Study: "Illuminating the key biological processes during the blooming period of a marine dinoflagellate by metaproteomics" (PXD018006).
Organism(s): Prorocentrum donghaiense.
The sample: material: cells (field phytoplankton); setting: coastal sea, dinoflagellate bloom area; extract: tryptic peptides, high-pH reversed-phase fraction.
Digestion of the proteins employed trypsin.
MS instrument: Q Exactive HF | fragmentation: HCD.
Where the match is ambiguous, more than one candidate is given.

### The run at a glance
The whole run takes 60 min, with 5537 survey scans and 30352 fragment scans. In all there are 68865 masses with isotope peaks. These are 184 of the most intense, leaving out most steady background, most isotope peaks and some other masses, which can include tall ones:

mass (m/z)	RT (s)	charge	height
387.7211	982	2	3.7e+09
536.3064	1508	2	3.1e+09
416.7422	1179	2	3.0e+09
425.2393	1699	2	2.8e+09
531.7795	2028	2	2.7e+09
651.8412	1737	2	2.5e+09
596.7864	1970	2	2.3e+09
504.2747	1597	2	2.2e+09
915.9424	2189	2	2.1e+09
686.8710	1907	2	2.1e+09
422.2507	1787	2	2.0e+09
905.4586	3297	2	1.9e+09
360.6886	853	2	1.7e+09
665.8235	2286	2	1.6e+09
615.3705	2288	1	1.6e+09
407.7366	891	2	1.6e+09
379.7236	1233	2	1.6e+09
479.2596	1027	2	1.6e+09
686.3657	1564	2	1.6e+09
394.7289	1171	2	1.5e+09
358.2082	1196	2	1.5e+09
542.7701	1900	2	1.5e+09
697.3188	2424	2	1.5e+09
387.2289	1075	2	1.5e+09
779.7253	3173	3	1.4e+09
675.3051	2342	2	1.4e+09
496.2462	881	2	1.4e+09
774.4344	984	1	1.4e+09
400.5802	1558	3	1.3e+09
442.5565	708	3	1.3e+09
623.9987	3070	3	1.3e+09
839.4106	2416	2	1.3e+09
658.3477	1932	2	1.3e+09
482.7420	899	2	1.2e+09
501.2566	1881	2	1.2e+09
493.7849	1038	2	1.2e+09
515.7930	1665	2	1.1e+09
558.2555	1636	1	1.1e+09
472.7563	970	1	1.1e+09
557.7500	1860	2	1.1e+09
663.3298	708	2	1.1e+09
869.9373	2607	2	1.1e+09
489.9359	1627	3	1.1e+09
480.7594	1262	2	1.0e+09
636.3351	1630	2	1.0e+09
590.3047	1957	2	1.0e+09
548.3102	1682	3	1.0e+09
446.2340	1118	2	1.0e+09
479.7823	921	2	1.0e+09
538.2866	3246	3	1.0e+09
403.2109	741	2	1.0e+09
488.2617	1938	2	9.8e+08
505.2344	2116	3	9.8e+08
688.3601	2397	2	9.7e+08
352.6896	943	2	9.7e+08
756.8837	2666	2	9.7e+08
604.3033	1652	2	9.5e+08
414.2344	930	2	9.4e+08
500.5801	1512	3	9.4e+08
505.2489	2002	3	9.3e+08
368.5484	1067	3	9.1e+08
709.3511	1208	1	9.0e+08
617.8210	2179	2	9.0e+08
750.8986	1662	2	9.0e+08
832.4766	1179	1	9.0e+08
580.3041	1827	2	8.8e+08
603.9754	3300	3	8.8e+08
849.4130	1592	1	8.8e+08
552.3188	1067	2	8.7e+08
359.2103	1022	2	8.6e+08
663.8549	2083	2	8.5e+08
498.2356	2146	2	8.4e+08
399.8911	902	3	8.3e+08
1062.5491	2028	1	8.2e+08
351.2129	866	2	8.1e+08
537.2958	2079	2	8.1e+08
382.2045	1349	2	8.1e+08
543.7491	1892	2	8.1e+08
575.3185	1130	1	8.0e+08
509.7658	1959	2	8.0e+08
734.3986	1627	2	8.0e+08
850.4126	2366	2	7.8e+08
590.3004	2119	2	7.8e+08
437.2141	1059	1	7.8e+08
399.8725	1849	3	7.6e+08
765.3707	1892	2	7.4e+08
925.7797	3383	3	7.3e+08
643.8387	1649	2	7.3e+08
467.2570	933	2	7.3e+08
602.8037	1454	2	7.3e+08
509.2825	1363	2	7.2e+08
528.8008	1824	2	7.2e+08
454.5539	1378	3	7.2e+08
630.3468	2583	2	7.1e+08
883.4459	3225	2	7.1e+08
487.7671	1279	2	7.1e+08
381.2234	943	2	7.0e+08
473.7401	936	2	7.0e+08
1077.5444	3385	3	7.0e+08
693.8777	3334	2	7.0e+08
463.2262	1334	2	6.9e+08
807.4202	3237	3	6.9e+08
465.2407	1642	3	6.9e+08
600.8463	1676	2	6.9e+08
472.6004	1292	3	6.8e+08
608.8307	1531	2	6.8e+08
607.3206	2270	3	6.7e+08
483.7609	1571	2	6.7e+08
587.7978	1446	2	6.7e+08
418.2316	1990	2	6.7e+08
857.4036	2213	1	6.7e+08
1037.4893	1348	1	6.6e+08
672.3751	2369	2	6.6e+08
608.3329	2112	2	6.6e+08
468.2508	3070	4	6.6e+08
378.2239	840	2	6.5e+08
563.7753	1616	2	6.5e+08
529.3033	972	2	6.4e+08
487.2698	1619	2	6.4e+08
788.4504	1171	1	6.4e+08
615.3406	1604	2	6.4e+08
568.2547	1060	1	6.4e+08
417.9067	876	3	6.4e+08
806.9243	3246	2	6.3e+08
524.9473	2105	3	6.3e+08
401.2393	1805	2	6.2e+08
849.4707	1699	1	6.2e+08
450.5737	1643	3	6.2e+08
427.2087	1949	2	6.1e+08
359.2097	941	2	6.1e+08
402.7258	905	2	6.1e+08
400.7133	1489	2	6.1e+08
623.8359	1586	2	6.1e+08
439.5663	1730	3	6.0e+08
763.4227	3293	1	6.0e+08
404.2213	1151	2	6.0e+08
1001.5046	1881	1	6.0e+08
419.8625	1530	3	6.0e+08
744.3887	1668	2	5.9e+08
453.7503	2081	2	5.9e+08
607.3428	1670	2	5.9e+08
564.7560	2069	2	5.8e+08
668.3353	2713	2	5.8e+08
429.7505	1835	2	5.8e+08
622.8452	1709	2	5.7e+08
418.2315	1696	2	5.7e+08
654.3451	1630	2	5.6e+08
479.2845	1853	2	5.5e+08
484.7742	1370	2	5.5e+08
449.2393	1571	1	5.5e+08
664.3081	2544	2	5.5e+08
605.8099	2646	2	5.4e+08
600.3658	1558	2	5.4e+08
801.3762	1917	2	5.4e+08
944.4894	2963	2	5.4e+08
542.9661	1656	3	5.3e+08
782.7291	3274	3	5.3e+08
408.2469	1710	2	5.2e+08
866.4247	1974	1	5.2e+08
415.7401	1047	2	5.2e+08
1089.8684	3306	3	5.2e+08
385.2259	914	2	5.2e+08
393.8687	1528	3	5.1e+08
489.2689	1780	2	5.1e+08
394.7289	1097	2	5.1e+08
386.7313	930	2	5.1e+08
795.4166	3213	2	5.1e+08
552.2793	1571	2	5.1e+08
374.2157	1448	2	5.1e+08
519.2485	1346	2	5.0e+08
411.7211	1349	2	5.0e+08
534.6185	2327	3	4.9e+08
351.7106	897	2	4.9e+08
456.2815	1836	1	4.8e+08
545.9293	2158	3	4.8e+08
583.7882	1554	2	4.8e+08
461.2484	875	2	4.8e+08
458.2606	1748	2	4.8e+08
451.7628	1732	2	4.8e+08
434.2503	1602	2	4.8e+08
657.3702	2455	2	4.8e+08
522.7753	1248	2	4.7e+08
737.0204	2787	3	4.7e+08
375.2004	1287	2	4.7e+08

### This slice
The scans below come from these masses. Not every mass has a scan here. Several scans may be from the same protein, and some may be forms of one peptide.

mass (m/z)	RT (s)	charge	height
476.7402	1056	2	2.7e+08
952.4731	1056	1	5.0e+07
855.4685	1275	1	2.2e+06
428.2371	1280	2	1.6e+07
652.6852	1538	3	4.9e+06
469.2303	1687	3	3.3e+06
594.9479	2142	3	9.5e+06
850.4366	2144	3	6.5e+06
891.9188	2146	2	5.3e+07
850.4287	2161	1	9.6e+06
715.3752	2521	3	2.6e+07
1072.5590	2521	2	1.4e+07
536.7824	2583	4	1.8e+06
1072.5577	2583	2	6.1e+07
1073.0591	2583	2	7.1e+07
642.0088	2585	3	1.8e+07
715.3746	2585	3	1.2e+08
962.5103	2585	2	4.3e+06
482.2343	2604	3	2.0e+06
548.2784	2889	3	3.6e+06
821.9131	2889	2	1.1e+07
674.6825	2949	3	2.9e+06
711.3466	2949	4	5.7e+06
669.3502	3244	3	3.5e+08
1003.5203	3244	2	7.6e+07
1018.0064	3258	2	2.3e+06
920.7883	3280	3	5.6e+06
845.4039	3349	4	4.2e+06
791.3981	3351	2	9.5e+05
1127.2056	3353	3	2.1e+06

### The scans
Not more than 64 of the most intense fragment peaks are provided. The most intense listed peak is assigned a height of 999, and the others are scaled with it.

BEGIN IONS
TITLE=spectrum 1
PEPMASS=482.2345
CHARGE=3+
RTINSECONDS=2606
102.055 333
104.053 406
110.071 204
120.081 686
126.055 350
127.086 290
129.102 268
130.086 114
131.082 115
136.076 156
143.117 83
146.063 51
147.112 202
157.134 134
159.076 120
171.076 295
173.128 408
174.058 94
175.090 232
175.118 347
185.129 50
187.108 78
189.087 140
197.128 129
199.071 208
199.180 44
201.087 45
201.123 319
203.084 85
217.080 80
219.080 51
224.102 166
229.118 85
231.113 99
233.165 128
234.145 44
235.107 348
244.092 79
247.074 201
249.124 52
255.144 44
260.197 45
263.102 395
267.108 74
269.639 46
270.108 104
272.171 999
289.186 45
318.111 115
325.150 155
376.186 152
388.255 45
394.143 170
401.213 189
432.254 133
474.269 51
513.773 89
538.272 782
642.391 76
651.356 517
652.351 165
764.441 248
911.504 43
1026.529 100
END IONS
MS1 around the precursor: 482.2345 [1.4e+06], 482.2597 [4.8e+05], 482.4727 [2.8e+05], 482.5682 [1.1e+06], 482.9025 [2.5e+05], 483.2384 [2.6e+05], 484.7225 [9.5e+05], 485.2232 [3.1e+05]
Leading candidate: EASMDFLLHEPR
Confidence: 0.99
Interpreted peaks: 102.055 (a1), 104.053 (immonium M), 110.071 (immonium H), 120.081 (immonium F), 131.082 (int(AS-CO)), 159.076 (int(AS)), 175.118 (y1), 201.087 (b2), 219.080 (int(SM)), 235.107 (int(DF-CO)), 247.074 (int(MD)), 255.144 (y2-NH3), 263.102 (int(DF)), 267.108 (int(HE)), 269.639 (y4²⁺), 270.108 (b3-H2O), 272.171 (y2), 376.186 (int(DFL)), 394.143 (int(MDF)), 401.213 (y3), 513.773 (y8²⁺), 538.272 (y4), 651.356 (y5), 764.441 (y6), 911.504 (y7), 1026.529 (y8)

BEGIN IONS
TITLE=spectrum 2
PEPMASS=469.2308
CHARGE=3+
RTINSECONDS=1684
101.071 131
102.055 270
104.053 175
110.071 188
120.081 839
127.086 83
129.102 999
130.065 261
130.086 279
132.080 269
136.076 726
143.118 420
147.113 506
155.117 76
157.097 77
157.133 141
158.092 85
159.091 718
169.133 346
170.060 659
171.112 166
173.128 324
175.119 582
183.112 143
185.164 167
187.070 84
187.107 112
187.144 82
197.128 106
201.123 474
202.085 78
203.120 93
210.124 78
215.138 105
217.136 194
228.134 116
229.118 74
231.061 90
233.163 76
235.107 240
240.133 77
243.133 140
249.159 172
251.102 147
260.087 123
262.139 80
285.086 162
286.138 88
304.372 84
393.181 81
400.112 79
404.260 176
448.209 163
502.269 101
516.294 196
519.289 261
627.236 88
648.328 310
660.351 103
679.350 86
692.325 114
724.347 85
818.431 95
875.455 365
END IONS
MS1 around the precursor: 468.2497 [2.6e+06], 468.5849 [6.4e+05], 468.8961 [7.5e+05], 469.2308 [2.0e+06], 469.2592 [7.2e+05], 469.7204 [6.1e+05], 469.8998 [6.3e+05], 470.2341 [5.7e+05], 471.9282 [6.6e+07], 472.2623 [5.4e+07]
Leading candidate: WDDIGGLEDTKR at M+1
Confidence: 0.99
Interpreted peaks: 102.055 (immonium E), 158.092 (y1-NH3), 159.091 (immonium W), 175.119 (y1), 404.260 (y3), 519.289 (y4), 648.328 (y5), 818.431 (y7), 875.455 (y8)

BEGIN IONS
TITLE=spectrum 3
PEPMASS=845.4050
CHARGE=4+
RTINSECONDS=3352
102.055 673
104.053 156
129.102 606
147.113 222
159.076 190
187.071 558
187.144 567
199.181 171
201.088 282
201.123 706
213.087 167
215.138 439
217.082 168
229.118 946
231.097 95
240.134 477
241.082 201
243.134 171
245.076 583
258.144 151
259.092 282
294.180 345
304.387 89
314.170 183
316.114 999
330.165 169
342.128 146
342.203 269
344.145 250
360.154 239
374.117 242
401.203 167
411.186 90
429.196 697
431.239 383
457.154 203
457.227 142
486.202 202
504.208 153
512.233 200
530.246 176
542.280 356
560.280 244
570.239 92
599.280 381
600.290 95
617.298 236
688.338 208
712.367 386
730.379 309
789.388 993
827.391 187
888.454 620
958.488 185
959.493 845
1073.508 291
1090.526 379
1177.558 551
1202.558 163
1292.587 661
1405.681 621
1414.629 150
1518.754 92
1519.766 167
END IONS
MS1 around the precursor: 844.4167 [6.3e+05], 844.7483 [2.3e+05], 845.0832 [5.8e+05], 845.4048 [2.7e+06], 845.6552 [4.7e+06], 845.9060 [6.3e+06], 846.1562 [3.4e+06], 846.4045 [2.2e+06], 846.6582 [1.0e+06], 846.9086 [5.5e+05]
Leading candidate: EKMDLIDLDEETIDAEILDSMAVTQEHFK
Confidence: 0.99
Interpreted peaks: 102.055 (a1), 104.053 (immonium M), 129.102 (y1-H2O), 147.113 (y1), 159.076 (int(DA-CO)), 187.071 (int(DA)), 187.144 (int(TI-CO)), 201.088 (int(AE)), 201.123 (int(VT)), 213.087 (int(ET-H2O)), 215.138 (int(TI)), 217.082 (int(DE-CO)), 229.118 (int(DL)), 231.097 (int(ET)), 240.134 (b2-H2O), 241.082 (int(EE-H2O)), 243.134 (int(EI)), 245.076 (int(DE)), 258.144 (b2), 259.092 (int(EE)), 294.180 (y2), 314.170 (int(AEI)), 316.114 (int(DAE)), 330.165 (int(TID)), 342.203 (int(DLI)), 344.145 (int(DLD)), 374.117 (int(DEE)), 401.203 (int(TIDA)), 429.196 (int(IDAE)), 431.239 (y3), 457.227 (int(DLID)), 486.202 (b4-H2O), 504.208 (b4), 560.280 (y4), 599.280 (b5-H2O), 617.298 (b5), 688.338 (y5), 712.367 (b6-H2O), 730.379 (b6), 789.388 (y6), 827.391 (b7-H2O), 888.454 (y7), 958.488 (b8), 959.493 (y8), 1073.508 (b9), 1090.526 (y9), 1177.558 (y10), 1202.558 (b10), 1292.587 (y11), 1405.681 (y12), 1414.629 (b12-H2O), 1518.754 (y13), 1519.766 (y13 isotope)

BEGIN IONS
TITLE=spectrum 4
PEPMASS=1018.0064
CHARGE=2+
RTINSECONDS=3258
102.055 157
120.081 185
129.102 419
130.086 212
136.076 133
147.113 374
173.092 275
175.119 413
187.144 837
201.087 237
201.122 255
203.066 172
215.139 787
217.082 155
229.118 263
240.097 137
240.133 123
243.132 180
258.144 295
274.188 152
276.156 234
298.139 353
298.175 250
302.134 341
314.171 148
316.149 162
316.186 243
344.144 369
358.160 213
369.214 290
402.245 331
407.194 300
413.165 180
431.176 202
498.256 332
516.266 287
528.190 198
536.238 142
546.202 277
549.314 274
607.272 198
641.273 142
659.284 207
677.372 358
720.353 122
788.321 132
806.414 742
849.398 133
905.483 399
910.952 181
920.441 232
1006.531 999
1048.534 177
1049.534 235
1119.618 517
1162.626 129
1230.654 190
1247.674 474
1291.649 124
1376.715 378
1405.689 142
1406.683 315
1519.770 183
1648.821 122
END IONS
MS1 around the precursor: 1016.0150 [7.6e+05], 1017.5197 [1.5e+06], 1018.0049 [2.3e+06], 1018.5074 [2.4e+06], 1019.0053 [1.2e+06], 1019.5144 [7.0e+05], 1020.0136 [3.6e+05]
Leading candidate: DSLDDLEQLTVEQFGAVR
Confidence: 0.99
Interpreted peaks: 102.055 (immonium E), 120.081 (immonium F), 175.119 (y1), 187.144 (int(LT-CO)), 201.122 (int(SL)), 203.066 (b2), 215.139 (int(LT)), 229.118 (int(LD)), 243.132 (int(LE)), 274.188 (y2), 298.139 (b3-H2O), 316.149 (b3), 344.144 (int(LDD)), 358.160 (int(DLE)), 402.245 (y4), 413.165 (b4-H2O), 431.176 (b4), 528.190 (b5-H2O), 546.202 (b5), 549.314 (y5), 641.273 (b6-H2O), 659.284 (b6), 677.372 (y6), 806.414 (y7), 905.483 (y8), 1006.531 (y9), 1119.618 (y10), 1230.654 (y11-NH3), 1247.674 (y11), 1376.715 (y12)

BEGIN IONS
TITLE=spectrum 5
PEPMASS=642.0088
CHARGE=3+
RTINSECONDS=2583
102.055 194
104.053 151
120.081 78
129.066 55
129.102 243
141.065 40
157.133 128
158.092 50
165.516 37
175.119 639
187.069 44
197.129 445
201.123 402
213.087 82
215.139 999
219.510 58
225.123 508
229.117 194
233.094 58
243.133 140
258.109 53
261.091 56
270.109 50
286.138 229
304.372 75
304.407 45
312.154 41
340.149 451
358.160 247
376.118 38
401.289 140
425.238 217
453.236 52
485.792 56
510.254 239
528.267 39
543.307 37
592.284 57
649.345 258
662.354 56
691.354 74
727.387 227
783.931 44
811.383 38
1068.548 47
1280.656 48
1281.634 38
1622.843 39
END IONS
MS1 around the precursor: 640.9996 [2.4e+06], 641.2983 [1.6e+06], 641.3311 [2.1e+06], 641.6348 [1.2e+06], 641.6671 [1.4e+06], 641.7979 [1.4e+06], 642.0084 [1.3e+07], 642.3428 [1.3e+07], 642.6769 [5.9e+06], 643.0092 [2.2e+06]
Leading candidate: ELDIGVPDDNGRLEILR
Confidence: 0.99
Interpreted peaks: 102.055 (a1), 158.092 (y1-NH3), 175.119 (y1), 197.129 (int(VP)), 201.123 (int(LD-CO)), 213.087 (int(PD)), 215.139 (a2), 225.123 (b2-H2O), 229.117 (int(LD)), 243.133 (b2), 286.138 (int(DIG)), 312.154 (int(VPD)), 340.149 (b3-H2O), 358.160 (b3), 401.289 (y3), 453.236 (b4-H2O), 485.792 (y8²⁺), 510.254 (b5-H2O), 528.267 (b5), 543.307 (y9²⁺), 649.345 (y11²⁺), 727.387 (y13²⁺), 783.931 (y14²⁺), 1280.656 (y11-NH3)

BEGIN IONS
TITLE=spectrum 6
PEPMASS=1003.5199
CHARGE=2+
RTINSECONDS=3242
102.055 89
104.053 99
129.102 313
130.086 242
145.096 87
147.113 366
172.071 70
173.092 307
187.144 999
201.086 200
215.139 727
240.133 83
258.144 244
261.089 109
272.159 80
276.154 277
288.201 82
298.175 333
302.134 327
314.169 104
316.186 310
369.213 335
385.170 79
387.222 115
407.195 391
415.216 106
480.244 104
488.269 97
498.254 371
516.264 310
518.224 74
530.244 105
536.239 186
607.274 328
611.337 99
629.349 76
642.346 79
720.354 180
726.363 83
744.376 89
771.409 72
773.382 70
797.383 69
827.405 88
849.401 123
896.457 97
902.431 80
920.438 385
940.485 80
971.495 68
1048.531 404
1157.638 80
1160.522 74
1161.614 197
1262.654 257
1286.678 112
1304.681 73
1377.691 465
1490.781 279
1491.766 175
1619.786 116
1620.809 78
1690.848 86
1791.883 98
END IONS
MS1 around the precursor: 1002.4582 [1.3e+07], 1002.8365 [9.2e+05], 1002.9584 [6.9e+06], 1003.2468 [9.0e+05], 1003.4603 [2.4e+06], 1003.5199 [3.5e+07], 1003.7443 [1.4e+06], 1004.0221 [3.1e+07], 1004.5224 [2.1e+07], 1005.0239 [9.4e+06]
Leading candidate: TLTAEIDTLKAEIAEMEK
Confidence: 0.99
Interpreted peaks: 102.055 (immonium E), 104.053 (immonium M), 129.102 (y1-H2O), 130.086 (y1-NH3), 145.096 (int(TA-CO)), 147.113 (y1), 173.092 (int(TA)), 187.144 (a2), 201.086 (int(AE)), 215.139 (b2), 258.144 (y2-H2O), 261.089 (int(EM)), 276.154 (y2), 298.175 (b3-H2O), 302.134 (int(TAE)), 314.169 (int(AEI)), 316.186 (b3), 369.213 (b4-H2O), 387.222 (b4), 407.195 (y3), 415.216 (int(LTAE)), 488.269 (a5), 498.254 (b5-H2O), 516.264 (b5), 518.224 (y4-H2O), 536.239 (y4), 607.274 (y5), 611.337 (b6-H2O), 629.349 (b6), 720.354 (y6), 726.363 (b7-H2O), 744.376 (b7), 827.405 (b8-H2O), 849.401 (y7), 896.457 (y16²⁺), 902.431 (y8-H2O), 920.438 (y8), 1048.531 (y9), 1157.638 (b11), 1161.614 (y10), 1262.654 (y11), 1286.678 (b12), 1377.691 (y12), 1490.781 (y13), 1690.848 (y15), 1791.883 (y16)

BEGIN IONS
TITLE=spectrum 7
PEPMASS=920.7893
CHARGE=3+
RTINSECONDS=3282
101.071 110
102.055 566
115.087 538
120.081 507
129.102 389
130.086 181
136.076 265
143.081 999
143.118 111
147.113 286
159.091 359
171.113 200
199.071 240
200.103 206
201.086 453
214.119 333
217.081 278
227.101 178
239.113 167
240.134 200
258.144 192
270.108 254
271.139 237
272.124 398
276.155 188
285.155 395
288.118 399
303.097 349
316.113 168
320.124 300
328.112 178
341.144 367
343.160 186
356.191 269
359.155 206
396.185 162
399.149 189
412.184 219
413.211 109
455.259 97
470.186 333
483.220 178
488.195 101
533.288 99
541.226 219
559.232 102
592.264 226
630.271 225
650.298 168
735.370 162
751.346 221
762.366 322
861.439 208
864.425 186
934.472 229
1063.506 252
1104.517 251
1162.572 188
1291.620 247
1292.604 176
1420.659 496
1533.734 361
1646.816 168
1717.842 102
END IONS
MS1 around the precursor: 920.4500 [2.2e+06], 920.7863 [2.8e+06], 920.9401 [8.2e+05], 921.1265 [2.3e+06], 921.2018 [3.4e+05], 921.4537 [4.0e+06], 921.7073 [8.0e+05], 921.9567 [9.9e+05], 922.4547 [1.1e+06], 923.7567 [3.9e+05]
Leading candidate: AAESEAAAAAAQALIEEVEAQAMKEEK at M+1
Confidence: 0.99
Interpreted peaks: 101.071 (immonium Q), 102.055 (immonium E), 115.087 (a2), 129.102 (y1-H2O), 130.086 (y1-NH3), 143.081 (b2), 147.113 (y1), 214.119 (int(AAA)), 258.144 (y2-H2O), 270.108 (int(AES-H2O)), 271.139 (int(AAQ)), 272.124 (b3), 276.155 (y2), 285.155 (int(AAAA)), 288.118 (int(AES)), 341.144 (b4-H2O), 343.160 (int(EAAA)), 359.155 (b4), 470.186 (b5-H2O), 488.195 (b5), 533.288 (y4), 541.226 (b6-H2O), 559.232 (b6), 630.271 (b7), 735.370 (y6), 934.472 (y8), 1063.506 (y9), 1162.572 (y10), 1291.620 (y11), 1420.659 (y12), 1533.734 (y13), 1646.816 (y14), 1717.842 (y15)

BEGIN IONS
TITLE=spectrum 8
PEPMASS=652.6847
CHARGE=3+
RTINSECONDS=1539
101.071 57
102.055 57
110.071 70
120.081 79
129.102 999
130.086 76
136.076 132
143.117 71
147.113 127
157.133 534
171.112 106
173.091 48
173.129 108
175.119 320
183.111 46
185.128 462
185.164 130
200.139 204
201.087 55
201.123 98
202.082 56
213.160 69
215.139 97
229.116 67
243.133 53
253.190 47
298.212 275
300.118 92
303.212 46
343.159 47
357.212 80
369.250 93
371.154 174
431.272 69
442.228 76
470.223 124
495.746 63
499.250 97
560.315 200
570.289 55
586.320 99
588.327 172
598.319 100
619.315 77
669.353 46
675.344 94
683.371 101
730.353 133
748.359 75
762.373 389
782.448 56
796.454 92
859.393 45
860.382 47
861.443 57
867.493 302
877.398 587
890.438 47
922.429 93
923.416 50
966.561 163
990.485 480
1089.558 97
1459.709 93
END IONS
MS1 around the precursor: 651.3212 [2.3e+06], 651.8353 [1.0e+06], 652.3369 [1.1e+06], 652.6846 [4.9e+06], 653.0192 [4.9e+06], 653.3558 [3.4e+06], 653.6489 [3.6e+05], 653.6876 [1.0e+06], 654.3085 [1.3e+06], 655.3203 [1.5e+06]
Leading candidate: unassigned

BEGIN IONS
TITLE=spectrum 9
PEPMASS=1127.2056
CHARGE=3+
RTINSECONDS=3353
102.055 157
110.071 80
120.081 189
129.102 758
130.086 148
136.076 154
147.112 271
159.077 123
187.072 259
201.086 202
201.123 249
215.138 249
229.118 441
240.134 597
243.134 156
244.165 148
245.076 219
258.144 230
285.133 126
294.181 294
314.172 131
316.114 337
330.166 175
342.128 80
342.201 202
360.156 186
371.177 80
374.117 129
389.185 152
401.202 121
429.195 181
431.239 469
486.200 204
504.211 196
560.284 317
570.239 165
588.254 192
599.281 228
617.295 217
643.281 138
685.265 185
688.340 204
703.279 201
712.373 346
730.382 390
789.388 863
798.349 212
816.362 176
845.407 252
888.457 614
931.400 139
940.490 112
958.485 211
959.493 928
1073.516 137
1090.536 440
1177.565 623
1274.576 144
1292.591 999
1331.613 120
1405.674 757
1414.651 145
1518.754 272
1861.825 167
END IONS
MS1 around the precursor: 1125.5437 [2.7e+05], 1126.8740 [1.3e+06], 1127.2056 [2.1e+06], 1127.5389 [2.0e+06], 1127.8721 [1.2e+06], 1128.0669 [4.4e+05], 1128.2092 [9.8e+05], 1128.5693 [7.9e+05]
Leading candidate: EKMDLIDLDEETIDAEILDSMAVTQEHFK at M+1
Confidence: 0.99
Interpreted peaks: 102.055 (a1), 110.071 (immonium H), 120.081 (immonium F), 129.102 (y1-H2O), 130.086 (y1-NH3), 147.112 (y1), 159.077 (int(DA-CO)), 187.072 (int(DA)), 201.086 (int(AE)), 201.123 (int(VT)), 215.138 (int(TI)), 229.118 (int(DL)), 240.134 (b2-H2O), 243.134 (int(EI)), 245.076 (int(DE)), 258.144 (b2), 285.133 (int(HF)), 294.181 (y2), 314.172 (int(AEI)), 316.114 (int(DAE)), 330.166 (int(TID)), 342.201 (int(DLI)), 360.156 (int(MDL)), 371.177 (b3-H2O), 374.117 (int(DEE)), 389.185 (b3), 401.202 (int(TIDA)), 429.195 (int(IDAE)), 431.239 (y3), 486.200 (b4-H2O), 504.211 (b4), 560.284 (y4), 599.281 (b5-H2O), 617.295 (b5), 688.340 (y5), 712.373 (b6-H2O), 730.382 (b6), 789.388 (y6), 845.407 (b7), 888.457 (y7), 958.485 (b8), 959.493 (y8), 1073.516 (b9), 1090.536 (y9), 1177.565 (y10), 1274.576 (y11-H2O), 1292.591 (y11), 1331.613 (b11), 1405.674 (y12), 1518.754 (y13)

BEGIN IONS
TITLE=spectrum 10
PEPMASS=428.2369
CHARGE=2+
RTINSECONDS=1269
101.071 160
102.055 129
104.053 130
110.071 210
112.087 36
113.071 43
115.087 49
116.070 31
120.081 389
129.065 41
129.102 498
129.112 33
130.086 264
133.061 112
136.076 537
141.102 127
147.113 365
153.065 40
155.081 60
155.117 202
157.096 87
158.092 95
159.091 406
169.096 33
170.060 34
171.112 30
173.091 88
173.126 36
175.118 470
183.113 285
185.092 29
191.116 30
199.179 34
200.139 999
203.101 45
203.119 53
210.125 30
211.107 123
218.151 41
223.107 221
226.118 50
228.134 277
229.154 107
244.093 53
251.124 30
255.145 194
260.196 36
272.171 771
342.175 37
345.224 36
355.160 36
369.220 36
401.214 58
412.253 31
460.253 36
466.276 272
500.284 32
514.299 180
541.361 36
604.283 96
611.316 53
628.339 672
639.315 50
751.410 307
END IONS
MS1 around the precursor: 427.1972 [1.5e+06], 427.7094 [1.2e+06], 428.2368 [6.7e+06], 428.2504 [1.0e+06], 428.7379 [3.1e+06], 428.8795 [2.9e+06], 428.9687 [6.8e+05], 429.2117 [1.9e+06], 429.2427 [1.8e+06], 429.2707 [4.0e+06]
Leading candidate: NLNIEPR
Confidence: 0.85
Interpreted peaks: 102.055 (immonium E), 112.087 (immonium R-NH3), 129.112 (immonium R), 158.092 (y1-NH3), 175.118 (y1), 200.139 (a2), 210.125 (b2-H2O), 211.107 (b2-NH3), 228.134 (b2), 255.145 (y2-NH3), 272.171 (y2), 342.175 (b3), 401.214 (y3), 514.299 (y4), 611.316 (y5-NH3), 628.339 (y5)

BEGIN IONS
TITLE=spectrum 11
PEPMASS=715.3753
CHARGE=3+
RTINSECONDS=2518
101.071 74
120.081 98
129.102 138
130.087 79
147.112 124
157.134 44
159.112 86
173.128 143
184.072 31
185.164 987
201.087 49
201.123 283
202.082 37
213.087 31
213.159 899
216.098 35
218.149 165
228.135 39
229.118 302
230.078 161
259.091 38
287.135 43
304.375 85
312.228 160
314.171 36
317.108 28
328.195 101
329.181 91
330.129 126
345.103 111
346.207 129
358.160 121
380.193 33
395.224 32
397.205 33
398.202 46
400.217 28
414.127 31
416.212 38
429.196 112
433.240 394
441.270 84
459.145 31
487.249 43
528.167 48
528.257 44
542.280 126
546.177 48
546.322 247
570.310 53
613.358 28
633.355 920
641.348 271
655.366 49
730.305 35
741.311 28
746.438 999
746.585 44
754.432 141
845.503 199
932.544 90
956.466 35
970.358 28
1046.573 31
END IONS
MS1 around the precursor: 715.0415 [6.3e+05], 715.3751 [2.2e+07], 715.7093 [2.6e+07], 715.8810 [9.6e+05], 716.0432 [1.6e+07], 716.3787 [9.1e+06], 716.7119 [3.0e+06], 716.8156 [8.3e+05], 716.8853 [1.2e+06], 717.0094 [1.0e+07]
Leading candidate: LVVEEALNDDNSVISLSQAK
Confidence: 0.99
Interpreted peaks: 101.071 (immonium Q), 129.102 (y1-H2O), 130.087 (y1-NH3), 147.112 (y1), 184.072 (int(NS-H2O)), 185.164 (a2), 201.087 (int(EA)), 201.123 (y2-NH3), 202.082 (int(NS)), 213.159 (b2), 216.098 (int(SQ)), 218.149 (y2), 228.135 (int(LN)), 229.118 (int(VE)), 230.078 (int(ND)), 259.091 (int(EE)), 287.135 (int(SQA)), 312.228 (b3), 314.171 (int(EAL)), 317.108 (int(DNS)), 328.195 (y3-H2O), 329.181 (y3-NH3), 330.129 (int(EEA)), 345.103 (int(NDD)), 346.207 (y3), 358.160 (int(VEE)), 400.217 (int(LSQA)), 416.212 (y4-NH3), 429.196 (int(VEEA)), 433.240 (y4), 441.270 (b4), 459.145 (int(NDDN)), 546.322 (y5), 570.310 (b5), 633.355 (y6), 641.348 (b6), 746.438 (y7), 754.432 (b7), 845.503 (y8), 932.544 (y9), 1046.573 (y10)

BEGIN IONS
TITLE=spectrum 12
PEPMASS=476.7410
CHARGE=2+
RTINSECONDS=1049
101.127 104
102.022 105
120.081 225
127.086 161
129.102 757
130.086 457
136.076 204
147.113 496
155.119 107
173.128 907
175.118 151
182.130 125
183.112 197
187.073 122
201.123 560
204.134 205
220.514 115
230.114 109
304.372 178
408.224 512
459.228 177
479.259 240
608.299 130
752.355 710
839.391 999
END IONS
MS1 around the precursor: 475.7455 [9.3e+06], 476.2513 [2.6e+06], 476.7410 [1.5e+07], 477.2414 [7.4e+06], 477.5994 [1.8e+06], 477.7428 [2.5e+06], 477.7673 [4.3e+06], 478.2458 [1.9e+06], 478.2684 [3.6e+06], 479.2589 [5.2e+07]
Leading candidate: LSGSEAGFGK
Confidence: 0.98
Interpreted peaks: 120.081 (immonium F), 129.102 (y1-H2O), 130.086 (y1-NH3), 147.113 (y1), 173.128 (a2), 183.112 (b2-H2O), 201.123 (b2), 204.134 (y2), 408.224 (y4), 479.259 (y5), 608.299 (y6), 752.355 (y8), 839.391 (y9)

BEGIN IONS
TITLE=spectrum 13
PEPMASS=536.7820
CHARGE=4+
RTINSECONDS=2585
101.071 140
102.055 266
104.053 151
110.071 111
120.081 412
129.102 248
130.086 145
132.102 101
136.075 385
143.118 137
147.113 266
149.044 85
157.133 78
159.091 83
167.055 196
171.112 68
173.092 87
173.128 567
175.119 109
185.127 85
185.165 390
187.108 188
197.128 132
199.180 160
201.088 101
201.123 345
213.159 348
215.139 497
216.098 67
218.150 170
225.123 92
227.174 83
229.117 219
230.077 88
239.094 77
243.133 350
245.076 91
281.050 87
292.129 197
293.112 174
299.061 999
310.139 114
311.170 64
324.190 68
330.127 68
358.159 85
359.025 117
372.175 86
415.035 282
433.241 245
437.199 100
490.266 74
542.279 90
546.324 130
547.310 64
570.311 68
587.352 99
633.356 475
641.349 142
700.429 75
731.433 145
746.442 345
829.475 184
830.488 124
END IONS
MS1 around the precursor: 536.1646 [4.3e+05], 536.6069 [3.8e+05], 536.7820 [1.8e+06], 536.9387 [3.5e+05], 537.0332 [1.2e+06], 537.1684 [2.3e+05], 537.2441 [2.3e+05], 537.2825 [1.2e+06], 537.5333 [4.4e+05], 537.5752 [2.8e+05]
The same neutral mass as scan 11, at another charge. Recurring here: scan 11's b5, b6, y1, y2, y4, y5, y6 and y7.
Leading candidate: LVVEEALNDDNSVISLSQAK
Confidence: 0.90
Interpreted peaks: 101.071 (immonium Q), 102.055 (immonium E), 129.102 (y1-H2O), 130.086 (y1-NH3), 147.113 (y1), 185.165 (a2), 201.123 (y2-NH3), 213.159 (b2), 218.150 (y2), 330.127 (int(EEA)), 358.159 (int(VEE)), 433.241 (y4), 546.324 (y5), 570.311 (b5), 633.356 (y6), 641.349 (b6), 746.442 (y7)

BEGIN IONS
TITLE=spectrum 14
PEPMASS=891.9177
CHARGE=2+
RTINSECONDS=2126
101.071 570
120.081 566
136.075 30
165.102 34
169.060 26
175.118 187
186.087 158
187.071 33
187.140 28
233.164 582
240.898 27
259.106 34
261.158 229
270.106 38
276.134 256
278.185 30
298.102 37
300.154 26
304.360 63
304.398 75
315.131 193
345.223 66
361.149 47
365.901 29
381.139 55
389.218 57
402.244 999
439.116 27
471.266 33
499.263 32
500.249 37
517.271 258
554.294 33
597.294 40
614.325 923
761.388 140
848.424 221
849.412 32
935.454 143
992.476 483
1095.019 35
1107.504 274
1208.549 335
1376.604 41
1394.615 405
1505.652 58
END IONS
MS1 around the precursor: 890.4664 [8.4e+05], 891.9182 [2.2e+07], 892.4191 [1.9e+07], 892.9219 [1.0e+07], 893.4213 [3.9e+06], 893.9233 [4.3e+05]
Leading candidate: LFQGETDGSSFPN[Deamidated]GGLR
Confidence: 0.99
Interpreted peaks: 101.071 (immonium Q), 120.081 (immonium F), 169.060 (int(GE-H2O)), 175.118 (y1), 186.087 (int(QG)), 187.071 (int(GE)), 233.164 (a2), 261.158 (b2), 270.106 (int(PN[Deamidated]G)), 276.134 (int(FQ)), 315.131 (int(QGE)), 345.223 (y3), 389.218 (b3), 402.244 (y4), 500.249 (y5-NH3), 517.271 (y5), 597.294 (y6-NH3), 614.325 (y6), 761.388 (y7), 848.424 (y8), 935.454 (y9), 992.476 (y10), 1107.504 (y11), 1208.549 (y12), 1376.604 (y14-H2O), 1394.615 (y14), 1505.652 (y15-NH3)

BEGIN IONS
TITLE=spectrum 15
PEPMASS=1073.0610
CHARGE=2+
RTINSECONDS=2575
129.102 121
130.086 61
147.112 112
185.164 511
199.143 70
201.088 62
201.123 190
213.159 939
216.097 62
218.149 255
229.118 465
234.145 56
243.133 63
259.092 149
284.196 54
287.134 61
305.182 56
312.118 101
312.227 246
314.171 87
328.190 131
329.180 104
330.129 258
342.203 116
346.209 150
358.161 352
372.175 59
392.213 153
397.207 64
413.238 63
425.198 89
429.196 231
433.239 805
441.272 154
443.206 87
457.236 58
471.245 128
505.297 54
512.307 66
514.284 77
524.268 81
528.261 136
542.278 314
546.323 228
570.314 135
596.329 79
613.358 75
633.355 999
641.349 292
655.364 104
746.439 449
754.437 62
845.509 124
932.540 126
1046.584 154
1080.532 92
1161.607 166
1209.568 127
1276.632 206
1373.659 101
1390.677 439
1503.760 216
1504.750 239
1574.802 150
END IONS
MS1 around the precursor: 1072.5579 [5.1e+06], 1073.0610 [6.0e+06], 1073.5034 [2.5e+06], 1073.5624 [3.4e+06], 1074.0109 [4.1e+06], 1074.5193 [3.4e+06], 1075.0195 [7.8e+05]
Leading candidate: LVVEEALNDDNSVISLSQAK at M+1
Confidence: 0.99
Interpreted peaks: 129.102 (y1-H2O), 130.086 (y1-NH3), 147.112 (y1), 185.164 (a2), 199.143 (int(VV)), 201.088 (int(EA)), 201.123 (y2-NH3), 213.159 (b2), 216.097 (int(SQ)), 218.149 (y2), 229.118 (int(VE)), 259.092 (int(EE)), 287.134 (int(SQA)), 312.118 (int(EEA-H2O)), 312.227 (b3), 314.171 (int(EAL)), 329.180 (y3-NH3), 330.129 (int(EEA)), 346.209 (y3), 358.161 (int(VEE)), 429.196 (int(VEEA)), 433.239 (y4), 441.272 (b4), 546.323 (y5), 570.314 (b5), 613.358 (a6), 633.355 (y6), 641.349 (b6), 746.439 (y7), 754.437 (b7), 845.509 (y8), 932.540 (y9), 1046.584 (y10), 1161.607 (y11), 1276.632 (y12), 1373.659 (y13-NH3), 1390.677 (y13), 1503.760 (y14), 1574.802 (y15)

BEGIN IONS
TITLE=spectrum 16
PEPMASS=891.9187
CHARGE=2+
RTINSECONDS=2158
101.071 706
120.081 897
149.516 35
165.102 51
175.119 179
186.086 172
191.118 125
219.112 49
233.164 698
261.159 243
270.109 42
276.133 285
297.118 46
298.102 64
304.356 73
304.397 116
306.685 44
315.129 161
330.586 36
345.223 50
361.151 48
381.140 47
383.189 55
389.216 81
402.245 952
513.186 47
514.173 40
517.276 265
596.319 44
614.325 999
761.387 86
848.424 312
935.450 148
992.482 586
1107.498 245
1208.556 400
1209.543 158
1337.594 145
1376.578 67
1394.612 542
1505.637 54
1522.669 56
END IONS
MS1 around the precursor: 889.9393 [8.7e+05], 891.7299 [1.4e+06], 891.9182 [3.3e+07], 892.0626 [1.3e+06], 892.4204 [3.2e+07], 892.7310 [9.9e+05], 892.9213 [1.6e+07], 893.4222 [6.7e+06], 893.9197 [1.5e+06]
Same precursor as scan 14. The peaks in common include scan 14's y6, y7, y8, y9, y10, y11, y12 and y14.
Leading candidate: LFQGETDGSSFPN[Deamidated]GGLR
Confidence: 0.99
Interpreted peaks: 101.071 (immonium Q), 120.081 (immonium F), 175.119 (y1), 186.086 (int(QG)), 233.164 (a2), 261.159 (b2), 270.109 (int(PN[Deamidated]G)), 276.133 (int(FQ)), 297.118 (int(QGE-H2O)), 315.129 (int(QGE)), 345.223 (y3), 389.216 (b3), 402.245 (y4), 517.276 (y5), 614.325 (y6), 761.387 (y7), 848.424 (y8), 935.450 (y9), 992.482 (y10), 1107.498 (y11), 1208.556 (y12), 1337.594 (y13), 1394.612 (y14), 1505.637 (y15-NH3), 1522.669 (y15)

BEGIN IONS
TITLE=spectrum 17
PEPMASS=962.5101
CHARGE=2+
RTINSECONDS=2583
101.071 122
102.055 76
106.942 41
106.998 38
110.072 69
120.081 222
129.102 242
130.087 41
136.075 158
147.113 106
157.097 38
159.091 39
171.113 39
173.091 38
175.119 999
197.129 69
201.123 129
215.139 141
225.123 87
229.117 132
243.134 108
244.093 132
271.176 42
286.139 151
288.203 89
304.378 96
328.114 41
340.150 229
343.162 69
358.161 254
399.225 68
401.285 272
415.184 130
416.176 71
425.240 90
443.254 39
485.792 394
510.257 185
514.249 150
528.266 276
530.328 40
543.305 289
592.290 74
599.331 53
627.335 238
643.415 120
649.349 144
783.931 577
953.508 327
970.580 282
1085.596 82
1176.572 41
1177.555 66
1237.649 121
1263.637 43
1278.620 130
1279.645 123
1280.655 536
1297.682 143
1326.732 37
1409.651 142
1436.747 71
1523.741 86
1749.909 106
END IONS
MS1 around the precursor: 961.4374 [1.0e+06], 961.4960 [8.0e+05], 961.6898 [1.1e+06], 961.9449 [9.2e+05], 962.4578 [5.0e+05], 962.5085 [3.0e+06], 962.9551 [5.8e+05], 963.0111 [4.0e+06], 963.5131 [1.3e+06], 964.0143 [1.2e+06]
Same neutral mass as scan 5, in a different charge state and at about the same time. Recurring here: that scan's b3, b5, y1, y3, y8²⁺, y9²⁺, y11²⁺ and y14²⁺.
Leading candidate: ELDIGVPDDNGRLEILR
Confidence: 0.99
Interpreted peaks: 102.055 (a1), 129.102 (int(GV-CO)), 157.097 (int(GV)), 171.113 (int(IG)), 175.119 (y1), 197.129 (int(VP)), 201.123 (int(LD-CO)), 215.139 (a2), 225.123 (b2-H2O), 229.117 (int(LD)), 243.134 (b2), 271.176 (y2-NH3), 286.139 (int(DIG)), 288.203 (y2), 328.114 (int(PDD)), 340.150 (b3-H2O), 358.161 (b3), 399.225 (int(LDIG)), 401.285 (y3), 485.792 (y8²⁺), 510.257 (b5-H2O), 528.266 (b5), 530.328 (y4), 543.305 (y9²⁺), 627.335 (b6), 643.415 (y5), 649.349 (y11²⁺), 783.931 (y14²⁺), 953.508 (parent-H2O²⁺), 970.580 (y8), 1085.596 (y9), 1280.655 (y11-NH3), 1297.682 (y11), 1436.747 (y13-NH3), 1523.741 (b14), 1749.909 (b16)

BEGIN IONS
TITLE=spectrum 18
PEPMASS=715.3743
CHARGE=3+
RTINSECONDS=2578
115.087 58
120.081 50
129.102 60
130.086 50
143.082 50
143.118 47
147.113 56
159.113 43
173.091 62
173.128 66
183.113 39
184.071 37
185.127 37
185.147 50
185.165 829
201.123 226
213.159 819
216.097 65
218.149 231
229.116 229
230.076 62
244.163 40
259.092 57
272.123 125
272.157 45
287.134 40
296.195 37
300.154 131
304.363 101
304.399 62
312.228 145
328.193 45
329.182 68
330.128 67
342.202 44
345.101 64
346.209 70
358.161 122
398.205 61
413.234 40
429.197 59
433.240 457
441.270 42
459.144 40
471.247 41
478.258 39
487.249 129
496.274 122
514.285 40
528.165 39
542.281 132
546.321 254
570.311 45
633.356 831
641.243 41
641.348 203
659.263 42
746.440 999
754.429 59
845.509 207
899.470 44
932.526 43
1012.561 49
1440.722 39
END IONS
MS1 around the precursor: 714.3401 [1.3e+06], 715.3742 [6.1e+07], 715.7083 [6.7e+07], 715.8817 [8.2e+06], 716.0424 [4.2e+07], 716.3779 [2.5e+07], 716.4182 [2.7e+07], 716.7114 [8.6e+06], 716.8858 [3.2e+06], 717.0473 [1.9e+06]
The same neutral mass as scan 13, in a different charge state and at about the same time. Recurring here: scan 13's b5, b6, y1, y2, y4, y5, y6 and y7.
Leading candidate: LVVEEALNDDNSVISLSQAK
Confidence: 0.99
Interpreted peaks: 129.102 (y1-H2O), 130.086 (y1-NH3), 147.113 (y1), 185.127 (int(AL)), 185.165 (a2), 201.123 (y2-NH3), 213.159 (b2), 216.097 (int(SQ)), 218.149 (y2), 229.116 (int(VE)), 230.076 (int(ND)), 259.092 (int(EE)), 287.134 (int(SQA)), 312.228 (b3), 329.182 (y3-NH3), 330.128 (int(EEA)), 345.101 (int(NDD)), 346.209 (y3), 358.161 (int(VEE)), 429.197 (int(VEEA)), 433.240 (y4), 441.270 (b4), 459.144 (int(NDDN)), 546.321 (y5), 570.311 (b5), 633.356 (y6), 641.348 (b6), 746.440 (y7), 754.429 (b7), 845.509 (y8)

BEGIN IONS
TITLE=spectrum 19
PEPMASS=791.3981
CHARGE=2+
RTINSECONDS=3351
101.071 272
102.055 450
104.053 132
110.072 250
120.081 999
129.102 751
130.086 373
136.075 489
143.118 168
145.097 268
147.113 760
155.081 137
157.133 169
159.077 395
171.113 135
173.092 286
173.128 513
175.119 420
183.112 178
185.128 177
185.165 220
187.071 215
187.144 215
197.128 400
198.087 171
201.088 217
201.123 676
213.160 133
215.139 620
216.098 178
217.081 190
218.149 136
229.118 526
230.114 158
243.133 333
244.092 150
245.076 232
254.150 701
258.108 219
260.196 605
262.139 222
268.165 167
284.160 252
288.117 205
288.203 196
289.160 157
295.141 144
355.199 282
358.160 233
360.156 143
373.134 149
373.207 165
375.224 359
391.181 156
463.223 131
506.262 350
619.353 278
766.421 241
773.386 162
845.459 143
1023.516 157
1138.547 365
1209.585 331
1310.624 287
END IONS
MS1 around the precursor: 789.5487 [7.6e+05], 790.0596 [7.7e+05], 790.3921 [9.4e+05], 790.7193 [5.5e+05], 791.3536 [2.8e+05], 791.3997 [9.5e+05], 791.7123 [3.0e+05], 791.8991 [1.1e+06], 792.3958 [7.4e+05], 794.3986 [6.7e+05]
Leading candidate: ASLTADEQFLMDLK
Confidence: 0.99
Interpreted peaks: 101.071 (immonium Q), 102.055 (immonium E), 104.053 (immonium M), 120.081 (immonium F), 129.102 (y1-H2O), 130.086 (y1-NH3), 147.113 (y1), 159.077 (b2), 254.150 (b3-H2O), 260.196 (y2), 288.117 (int(TAD)), 355.199 (b4-H2O), 360.156 (int(LMD)), 373.134 (int(DEQ)), 373.207 (b4), 375.224 (y3), 506.262 (y4), 619.353 (y5), 766.421 (y6), 1023.516 (y8), 1138.547 (y9), 1209.585 (y10), 1310.624 (y11)

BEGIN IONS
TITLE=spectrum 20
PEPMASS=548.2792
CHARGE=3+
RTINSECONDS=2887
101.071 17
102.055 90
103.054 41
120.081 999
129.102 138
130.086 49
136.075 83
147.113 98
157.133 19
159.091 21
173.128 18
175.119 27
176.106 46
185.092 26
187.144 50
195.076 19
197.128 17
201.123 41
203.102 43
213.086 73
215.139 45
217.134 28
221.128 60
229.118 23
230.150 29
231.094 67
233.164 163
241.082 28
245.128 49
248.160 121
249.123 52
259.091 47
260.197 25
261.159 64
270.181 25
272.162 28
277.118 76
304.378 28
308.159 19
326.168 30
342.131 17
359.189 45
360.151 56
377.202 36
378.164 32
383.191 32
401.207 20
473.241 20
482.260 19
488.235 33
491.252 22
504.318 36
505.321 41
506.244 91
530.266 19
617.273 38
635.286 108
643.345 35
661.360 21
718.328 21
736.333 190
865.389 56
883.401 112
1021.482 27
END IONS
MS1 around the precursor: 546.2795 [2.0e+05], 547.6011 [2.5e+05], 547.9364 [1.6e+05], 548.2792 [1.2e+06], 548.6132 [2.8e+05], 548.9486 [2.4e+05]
Leading candidate: LFETLGVFTEEETK
Confidence: 0.99
Interpreted peaks: 102.055 (immonium E), 120.081 (immonium F), 129.102 (y1-H2O), 130.086 (y1-NH3), 147.113 (y1), 187.144 (int(TL-CO)), 197.128 (int(TL-H2O)), 215.139 (int(TL)), 221.128 (int(FT-CO)), 230.150 (y2-H2O), 233.164 (a2), 241.082 (int(EE-H2O)), 248.160 (y2), 249.123 (int(FT)), 259.091 (int(EE)), 261.159 (b2), 270.181 (int(LGV)), 277.118 (int(FE)), 359.189 (y3-H2O), 360.151 (int(FET-H2O)), 377.202 (y3), 378.164 (int(FET)), 473.241 (b4-H2O), 488.235 (y4-H2O), 491.252 (b4), 506.244 (y4), 617.273 (y5-H2O), 635.286 (y5), 643.345 (b6-H2O), 661.360 (b6), 718.328 (y6-H2O), 736.333 (y6), 865.389 (y7-H2O), 883.401 (y7), 1021.482 (y9-H2O)

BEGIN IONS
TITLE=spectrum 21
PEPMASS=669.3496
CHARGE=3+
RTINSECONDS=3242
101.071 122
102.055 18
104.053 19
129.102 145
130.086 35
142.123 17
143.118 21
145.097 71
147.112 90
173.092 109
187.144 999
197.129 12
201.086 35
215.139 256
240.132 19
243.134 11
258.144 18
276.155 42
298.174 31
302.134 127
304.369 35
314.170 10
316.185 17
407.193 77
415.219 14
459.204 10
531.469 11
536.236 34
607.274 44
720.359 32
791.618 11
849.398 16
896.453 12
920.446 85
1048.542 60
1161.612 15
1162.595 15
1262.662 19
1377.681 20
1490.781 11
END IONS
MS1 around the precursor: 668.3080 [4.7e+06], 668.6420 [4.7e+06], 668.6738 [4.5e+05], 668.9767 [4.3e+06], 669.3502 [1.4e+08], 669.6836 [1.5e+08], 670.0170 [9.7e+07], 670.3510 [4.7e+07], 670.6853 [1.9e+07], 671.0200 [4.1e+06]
The same neutral mass as scan 6, in a different charge state and at about the same time. The peaks in common include that scan's y7, y8, y9, y10, y11, y12, y13 and y16²⁺.
Leading candidate: TLTAEIDTLKAEIAEMEK
Confidence: 0.99
Interpreted peaks: 102.055 (immonium E), 104.053 (immonium M), 129.102 (y1-H2O), 130.086 (y1-NH3), 145.097 (int(TA-CO)), 147.112 (y1), 173.092 (int(TA)), 187.144 (a2), 197.129 (b2-H2O), 201.086 (int(AE)), 215.139 (b2), 243.134 (int(EI)), 258.144 (y2-H2O), 276.155 (y2), 298.174 (b3-H2O), 302.134 (int(TAE)), 314.170 (int(AEI)), 316.185 (b3), 407.193 (y3), 415.219 (int(LTAE)), 459.204 (int(EIDT)), 536.236 (y4), 607.274 (y5), 720.359 (y6), 849.398 (y7), 896.453 (y16²⁺), 920.446 (y8), 1048.542 (y9), 1161.612 (y10), 1262.662 (y11), 1377.681 (y12), 1490.781 (y13)

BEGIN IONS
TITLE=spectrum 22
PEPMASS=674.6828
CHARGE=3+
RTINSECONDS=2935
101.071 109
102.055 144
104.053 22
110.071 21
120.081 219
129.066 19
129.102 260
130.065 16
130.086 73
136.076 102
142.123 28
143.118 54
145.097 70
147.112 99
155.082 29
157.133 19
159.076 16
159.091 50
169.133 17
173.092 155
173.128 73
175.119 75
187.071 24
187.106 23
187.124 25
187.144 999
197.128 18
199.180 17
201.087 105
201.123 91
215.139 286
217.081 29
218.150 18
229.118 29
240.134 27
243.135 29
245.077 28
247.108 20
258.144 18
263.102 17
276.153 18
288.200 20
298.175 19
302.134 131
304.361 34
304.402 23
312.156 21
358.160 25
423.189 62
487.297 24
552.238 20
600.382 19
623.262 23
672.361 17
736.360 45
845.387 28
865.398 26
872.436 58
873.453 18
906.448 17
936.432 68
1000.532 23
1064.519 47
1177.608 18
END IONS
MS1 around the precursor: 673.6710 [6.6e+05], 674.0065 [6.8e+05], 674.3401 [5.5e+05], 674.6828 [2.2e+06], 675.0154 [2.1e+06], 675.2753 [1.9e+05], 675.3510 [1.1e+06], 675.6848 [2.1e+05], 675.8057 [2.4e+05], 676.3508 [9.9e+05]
Against scan 21, this peptide measures about 16.00 Da heavier. Shared peaks include scan 21's b2, y1 and y2. Shifted by that mass: that scan's y3 to 423.189, y4 to 552.238, y5 to 623.262, y6 to 736.360, y7 to 865.398.
Leading candidate: TLTAEIDTLKAEIAEM[Oxidation]EK
Confidence: 0.99
Interpreted peaks: 102.055 (immonium E), 104.053 (immonium M), 129.102 (y1-H2O), 130.086 (y1-NH3), 145.097 (int(TA-CO)), 147.112 (y1), 155.082 (int(TA-H2O)), 173.092 (int(TA)), 187.144 (a2), 197.128 (b2-H2O), 201.087 (int(AE)), 201.123 (int(ID-CO)), 215.139 (b2), 217.081 (int(DT)), 229.118 (int(ID)), 243.135 (int(EI)), 258.144 (y2-H2O), 276.153 (y2), 298.175 (b3-H2O), 302.134 (int(TAE)), 358.160 (int(EID)), 423.189 (y3), 552.238 (y4), 623.262 (y5), 736.360 (y6), 865.398 (y7), 872.436 (y8-CH4SO), 936.432 (y8), 1000.532 (y9-CH4SO), 1064.519 (y9), 1177.608 (y10)

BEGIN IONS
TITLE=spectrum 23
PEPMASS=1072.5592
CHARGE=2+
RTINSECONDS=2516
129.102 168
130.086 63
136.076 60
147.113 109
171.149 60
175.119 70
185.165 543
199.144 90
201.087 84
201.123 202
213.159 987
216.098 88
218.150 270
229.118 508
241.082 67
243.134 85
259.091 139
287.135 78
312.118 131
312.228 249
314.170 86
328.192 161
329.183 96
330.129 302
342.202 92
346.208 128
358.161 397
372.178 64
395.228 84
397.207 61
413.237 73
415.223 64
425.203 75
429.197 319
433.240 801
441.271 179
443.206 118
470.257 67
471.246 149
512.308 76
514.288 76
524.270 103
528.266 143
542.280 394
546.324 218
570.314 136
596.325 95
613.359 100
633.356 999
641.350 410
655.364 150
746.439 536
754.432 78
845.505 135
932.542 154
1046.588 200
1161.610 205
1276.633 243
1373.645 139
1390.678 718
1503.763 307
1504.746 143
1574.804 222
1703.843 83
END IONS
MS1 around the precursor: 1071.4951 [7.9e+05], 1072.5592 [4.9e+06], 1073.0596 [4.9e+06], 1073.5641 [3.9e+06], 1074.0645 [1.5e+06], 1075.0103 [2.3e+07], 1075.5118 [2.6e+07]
The same neutral mass as scan 11, at another charge and at about the same time. The peaks in common include scan 11's y3, y4, y5, y6, y7, y8, y9 and y10.
Leading candidate: LVVEEALNDDNSVISLSQAK
Confidence: 0.99
Interpreted peaks: 129.102 (y1-H2O), 130.086 (y1-NH3), 147.113 (y1), 171.149 (int(VV-CO)), 185.165 (a2), 199.144 (int(VV)), 201.087 (int(EA)), 201.123 (y2-NH3), 213.159 (b2), 216.098 (int(SQ)), 218.150 (y2), 229.118 (int(VE)), 241.082 (int(EE-H2O)), 259.091 (int(EE)), 287.135 (int(SQA)), 312.118 (int(EEA-H2O)), 312.228 (b3), 314.170 (int(EAL)), 329.183 (y3-NH3), 330.129 (int(EEA)), 346.208 (y3), 358.161 (int(VEE)), 429.197 (int(VEEA)), 433.240 (y4), 441.271 (b4), 546.324 (y5), 570.314 (b5), 613.359 (a6), 633.356 (y6), 641.350 (b6), 746.439 (y7), 754.432 (b7), 845.505 (y8), 932.542 (y9), 1046.588 (y10), 1161.610 (y11), 1276.633 (y12), 1373.645 (y13-NH3), 1390.678 (y13), 1503.763 (y14), 1574.804 (y15), 1703.843 (y16)

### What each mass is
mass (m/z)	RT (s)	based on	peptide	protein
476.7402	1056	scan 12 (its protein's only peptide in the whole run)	LSGSEAGFGK	Uncharacterized protein (A0ABN9U406) (rests on one peptide)
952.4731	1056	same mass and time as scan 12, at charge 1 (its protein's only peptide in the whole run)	LSGSEAGFGK	Uncharacterized protein (A0ABN9U406) (rests on one peptide)
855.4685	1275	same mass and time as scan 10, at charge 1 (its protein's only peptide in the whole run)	NLNIEPR	Methyltransferase type 11 domain-containing protein (A0ABN9VC07) (rests on one peptide)
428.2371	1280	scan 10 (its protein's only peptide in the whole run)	NLNIEPR	Methyltransferase type 11 domain-containing protein (A0ABN9VC07) (rests on one peptide)
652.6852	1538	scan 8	unassigned	-
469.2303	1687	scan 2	WDDIGGLEDTKR at M+1	Cell division cycle protein 48 (A0ABN9S4G8)
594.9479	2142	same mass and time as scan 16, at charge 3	LFQGETDGSSFPN[Deamidated]GGLR	GS catalytic domain-containing protein (A0ABN9QTQ1)
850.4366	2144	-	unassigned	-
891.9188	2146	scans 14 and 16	LFQGETDGSSFPN[Deamidated]GGLR	GS catalytic domain-containing protein (A0ABN9QTQ1)
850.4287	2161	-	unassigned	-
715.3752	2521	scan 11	LVVEEALNDDNSVISLSQAK	Cell division cycle protein 48 (A0ABN9S4G8)
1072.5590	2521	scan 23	LVVEEALNDDNSVISLSQAK	Cell division cycle protein 48 (A0ABN9S4G8)
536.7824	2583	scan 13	LVVEEALNDDNSVISLSQAK	Cell division cycle protein 48 (A0ABN9S4G8)
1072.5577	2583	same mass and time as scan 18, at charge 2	LVVEEALNDDNSVISLSQAK	Cell division cycle protein 48 (A0ABN9S4G8)
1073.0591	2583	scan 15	LVVEEALNDDNSVISLSQAK at M+1	Cell division cycle protein 48 (A0ABN9S4G8)
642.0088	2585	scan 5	ELDIGVPDDNGRLEILR	Cell division cycle protein 48 (A0ABN9S4G8)
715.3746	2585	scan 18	LVVEEALNDDNSVISLSQAK	Cell division cycle protein 48 (A0ABN9S4G8)
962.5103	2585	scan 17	ELDIGVPDDNGRLEILR	Cell division cycle protein 48 (A0ABN9S4G8)
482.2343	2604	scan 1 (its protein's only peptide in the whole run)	EASMDFLLHEPR	USP domain-containing protein (A0ABN9W7W4) (rests on one peptide)
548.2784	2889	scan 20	LFETLGVFTEEETK	GS catalytic domain-containing protein (A0ABN9QTQ1)
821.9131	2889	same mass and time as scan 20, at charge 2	LFETLGVFTEEETK	GS catalytic domain-containing protein (A0ABN9QTQ1)
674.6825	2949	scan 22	TLTAEIDTLKAEIAEM[Oxidation]EK	Uncharacterized protein (A0ABN9TWZ5)
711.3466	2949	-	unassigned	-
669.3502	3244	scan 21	TLTAEIDTLKAEIAEMEK	Uncharacterized protein (A0ABN9TWZ5)
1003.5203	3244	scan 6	TLTAEIDTLKAEIAEMEK	Uncharacterized protein (A0ABN9TWZ5)
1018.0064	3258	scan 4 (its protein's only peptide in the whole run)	DSLDDLEQLTVEQFGAVR	Insulin-degrading enzyme (A0ABN9T1K5) (rests on one peptide)
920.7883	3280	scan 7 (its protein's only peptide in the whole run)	AAESEAAAAAAQALIEEVEAQAMKEEK at M+1	USP domain-containing protein (A0ABN9W7W4) (rests on one peptide)
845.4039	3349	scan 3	EKMDLIDLDEETIDAEILDSMAVTQEHFK	Cell division cycle protein 48 (A0ABN9S4G8)
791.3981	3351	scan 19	ASLTADEQFLMDLK	Uncharacterized protein (A0ABN9TWZ5)
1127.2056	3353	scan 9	EKMDLIDLDEETIDAEILDSMAVTQEHFK at M+1	Cell division cycle protein 48 (A0ABN9S4G8)

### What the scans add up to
- Scans 1 and 7: 2 peptides of USP domain-containing protein (PCOR1329_LOCUS63775, A0ABN9W7W4, Prorocentrum cordatum). These scans cover residues 752-763 and 786-812 of its 1589 residues.
- Scans 2, 3, 5, 9, 11, 13, 15, 17, 18 and 23: 4 peptides of Cell division cycle protein 48 (PCOR1329_LOCUS24868, A0ABN9S4G8, Prorocentrum cordatum). These scans cover residues 25-44, 362-378, 421-449 and 472-483 of its 791 residues.
- Scans 6, 19, 21 and 22: 2 peptides of Uncharacterized protein (PCOR1329_LOCUS43130, A0ABN9TWZ5, Prorocentrum cordatum). These scans cover residues 247-260 and 412-429 of its 481 residues.
- Scans 14, 16 and 20: 2 peptides of GS catalytic domain-containing protein (PCOR1329_LOCUS14137, A0ABN9QTQ1, Prorocentrum cordatum). These scans cover residues 196-212 and 599-612 of its 735 residues.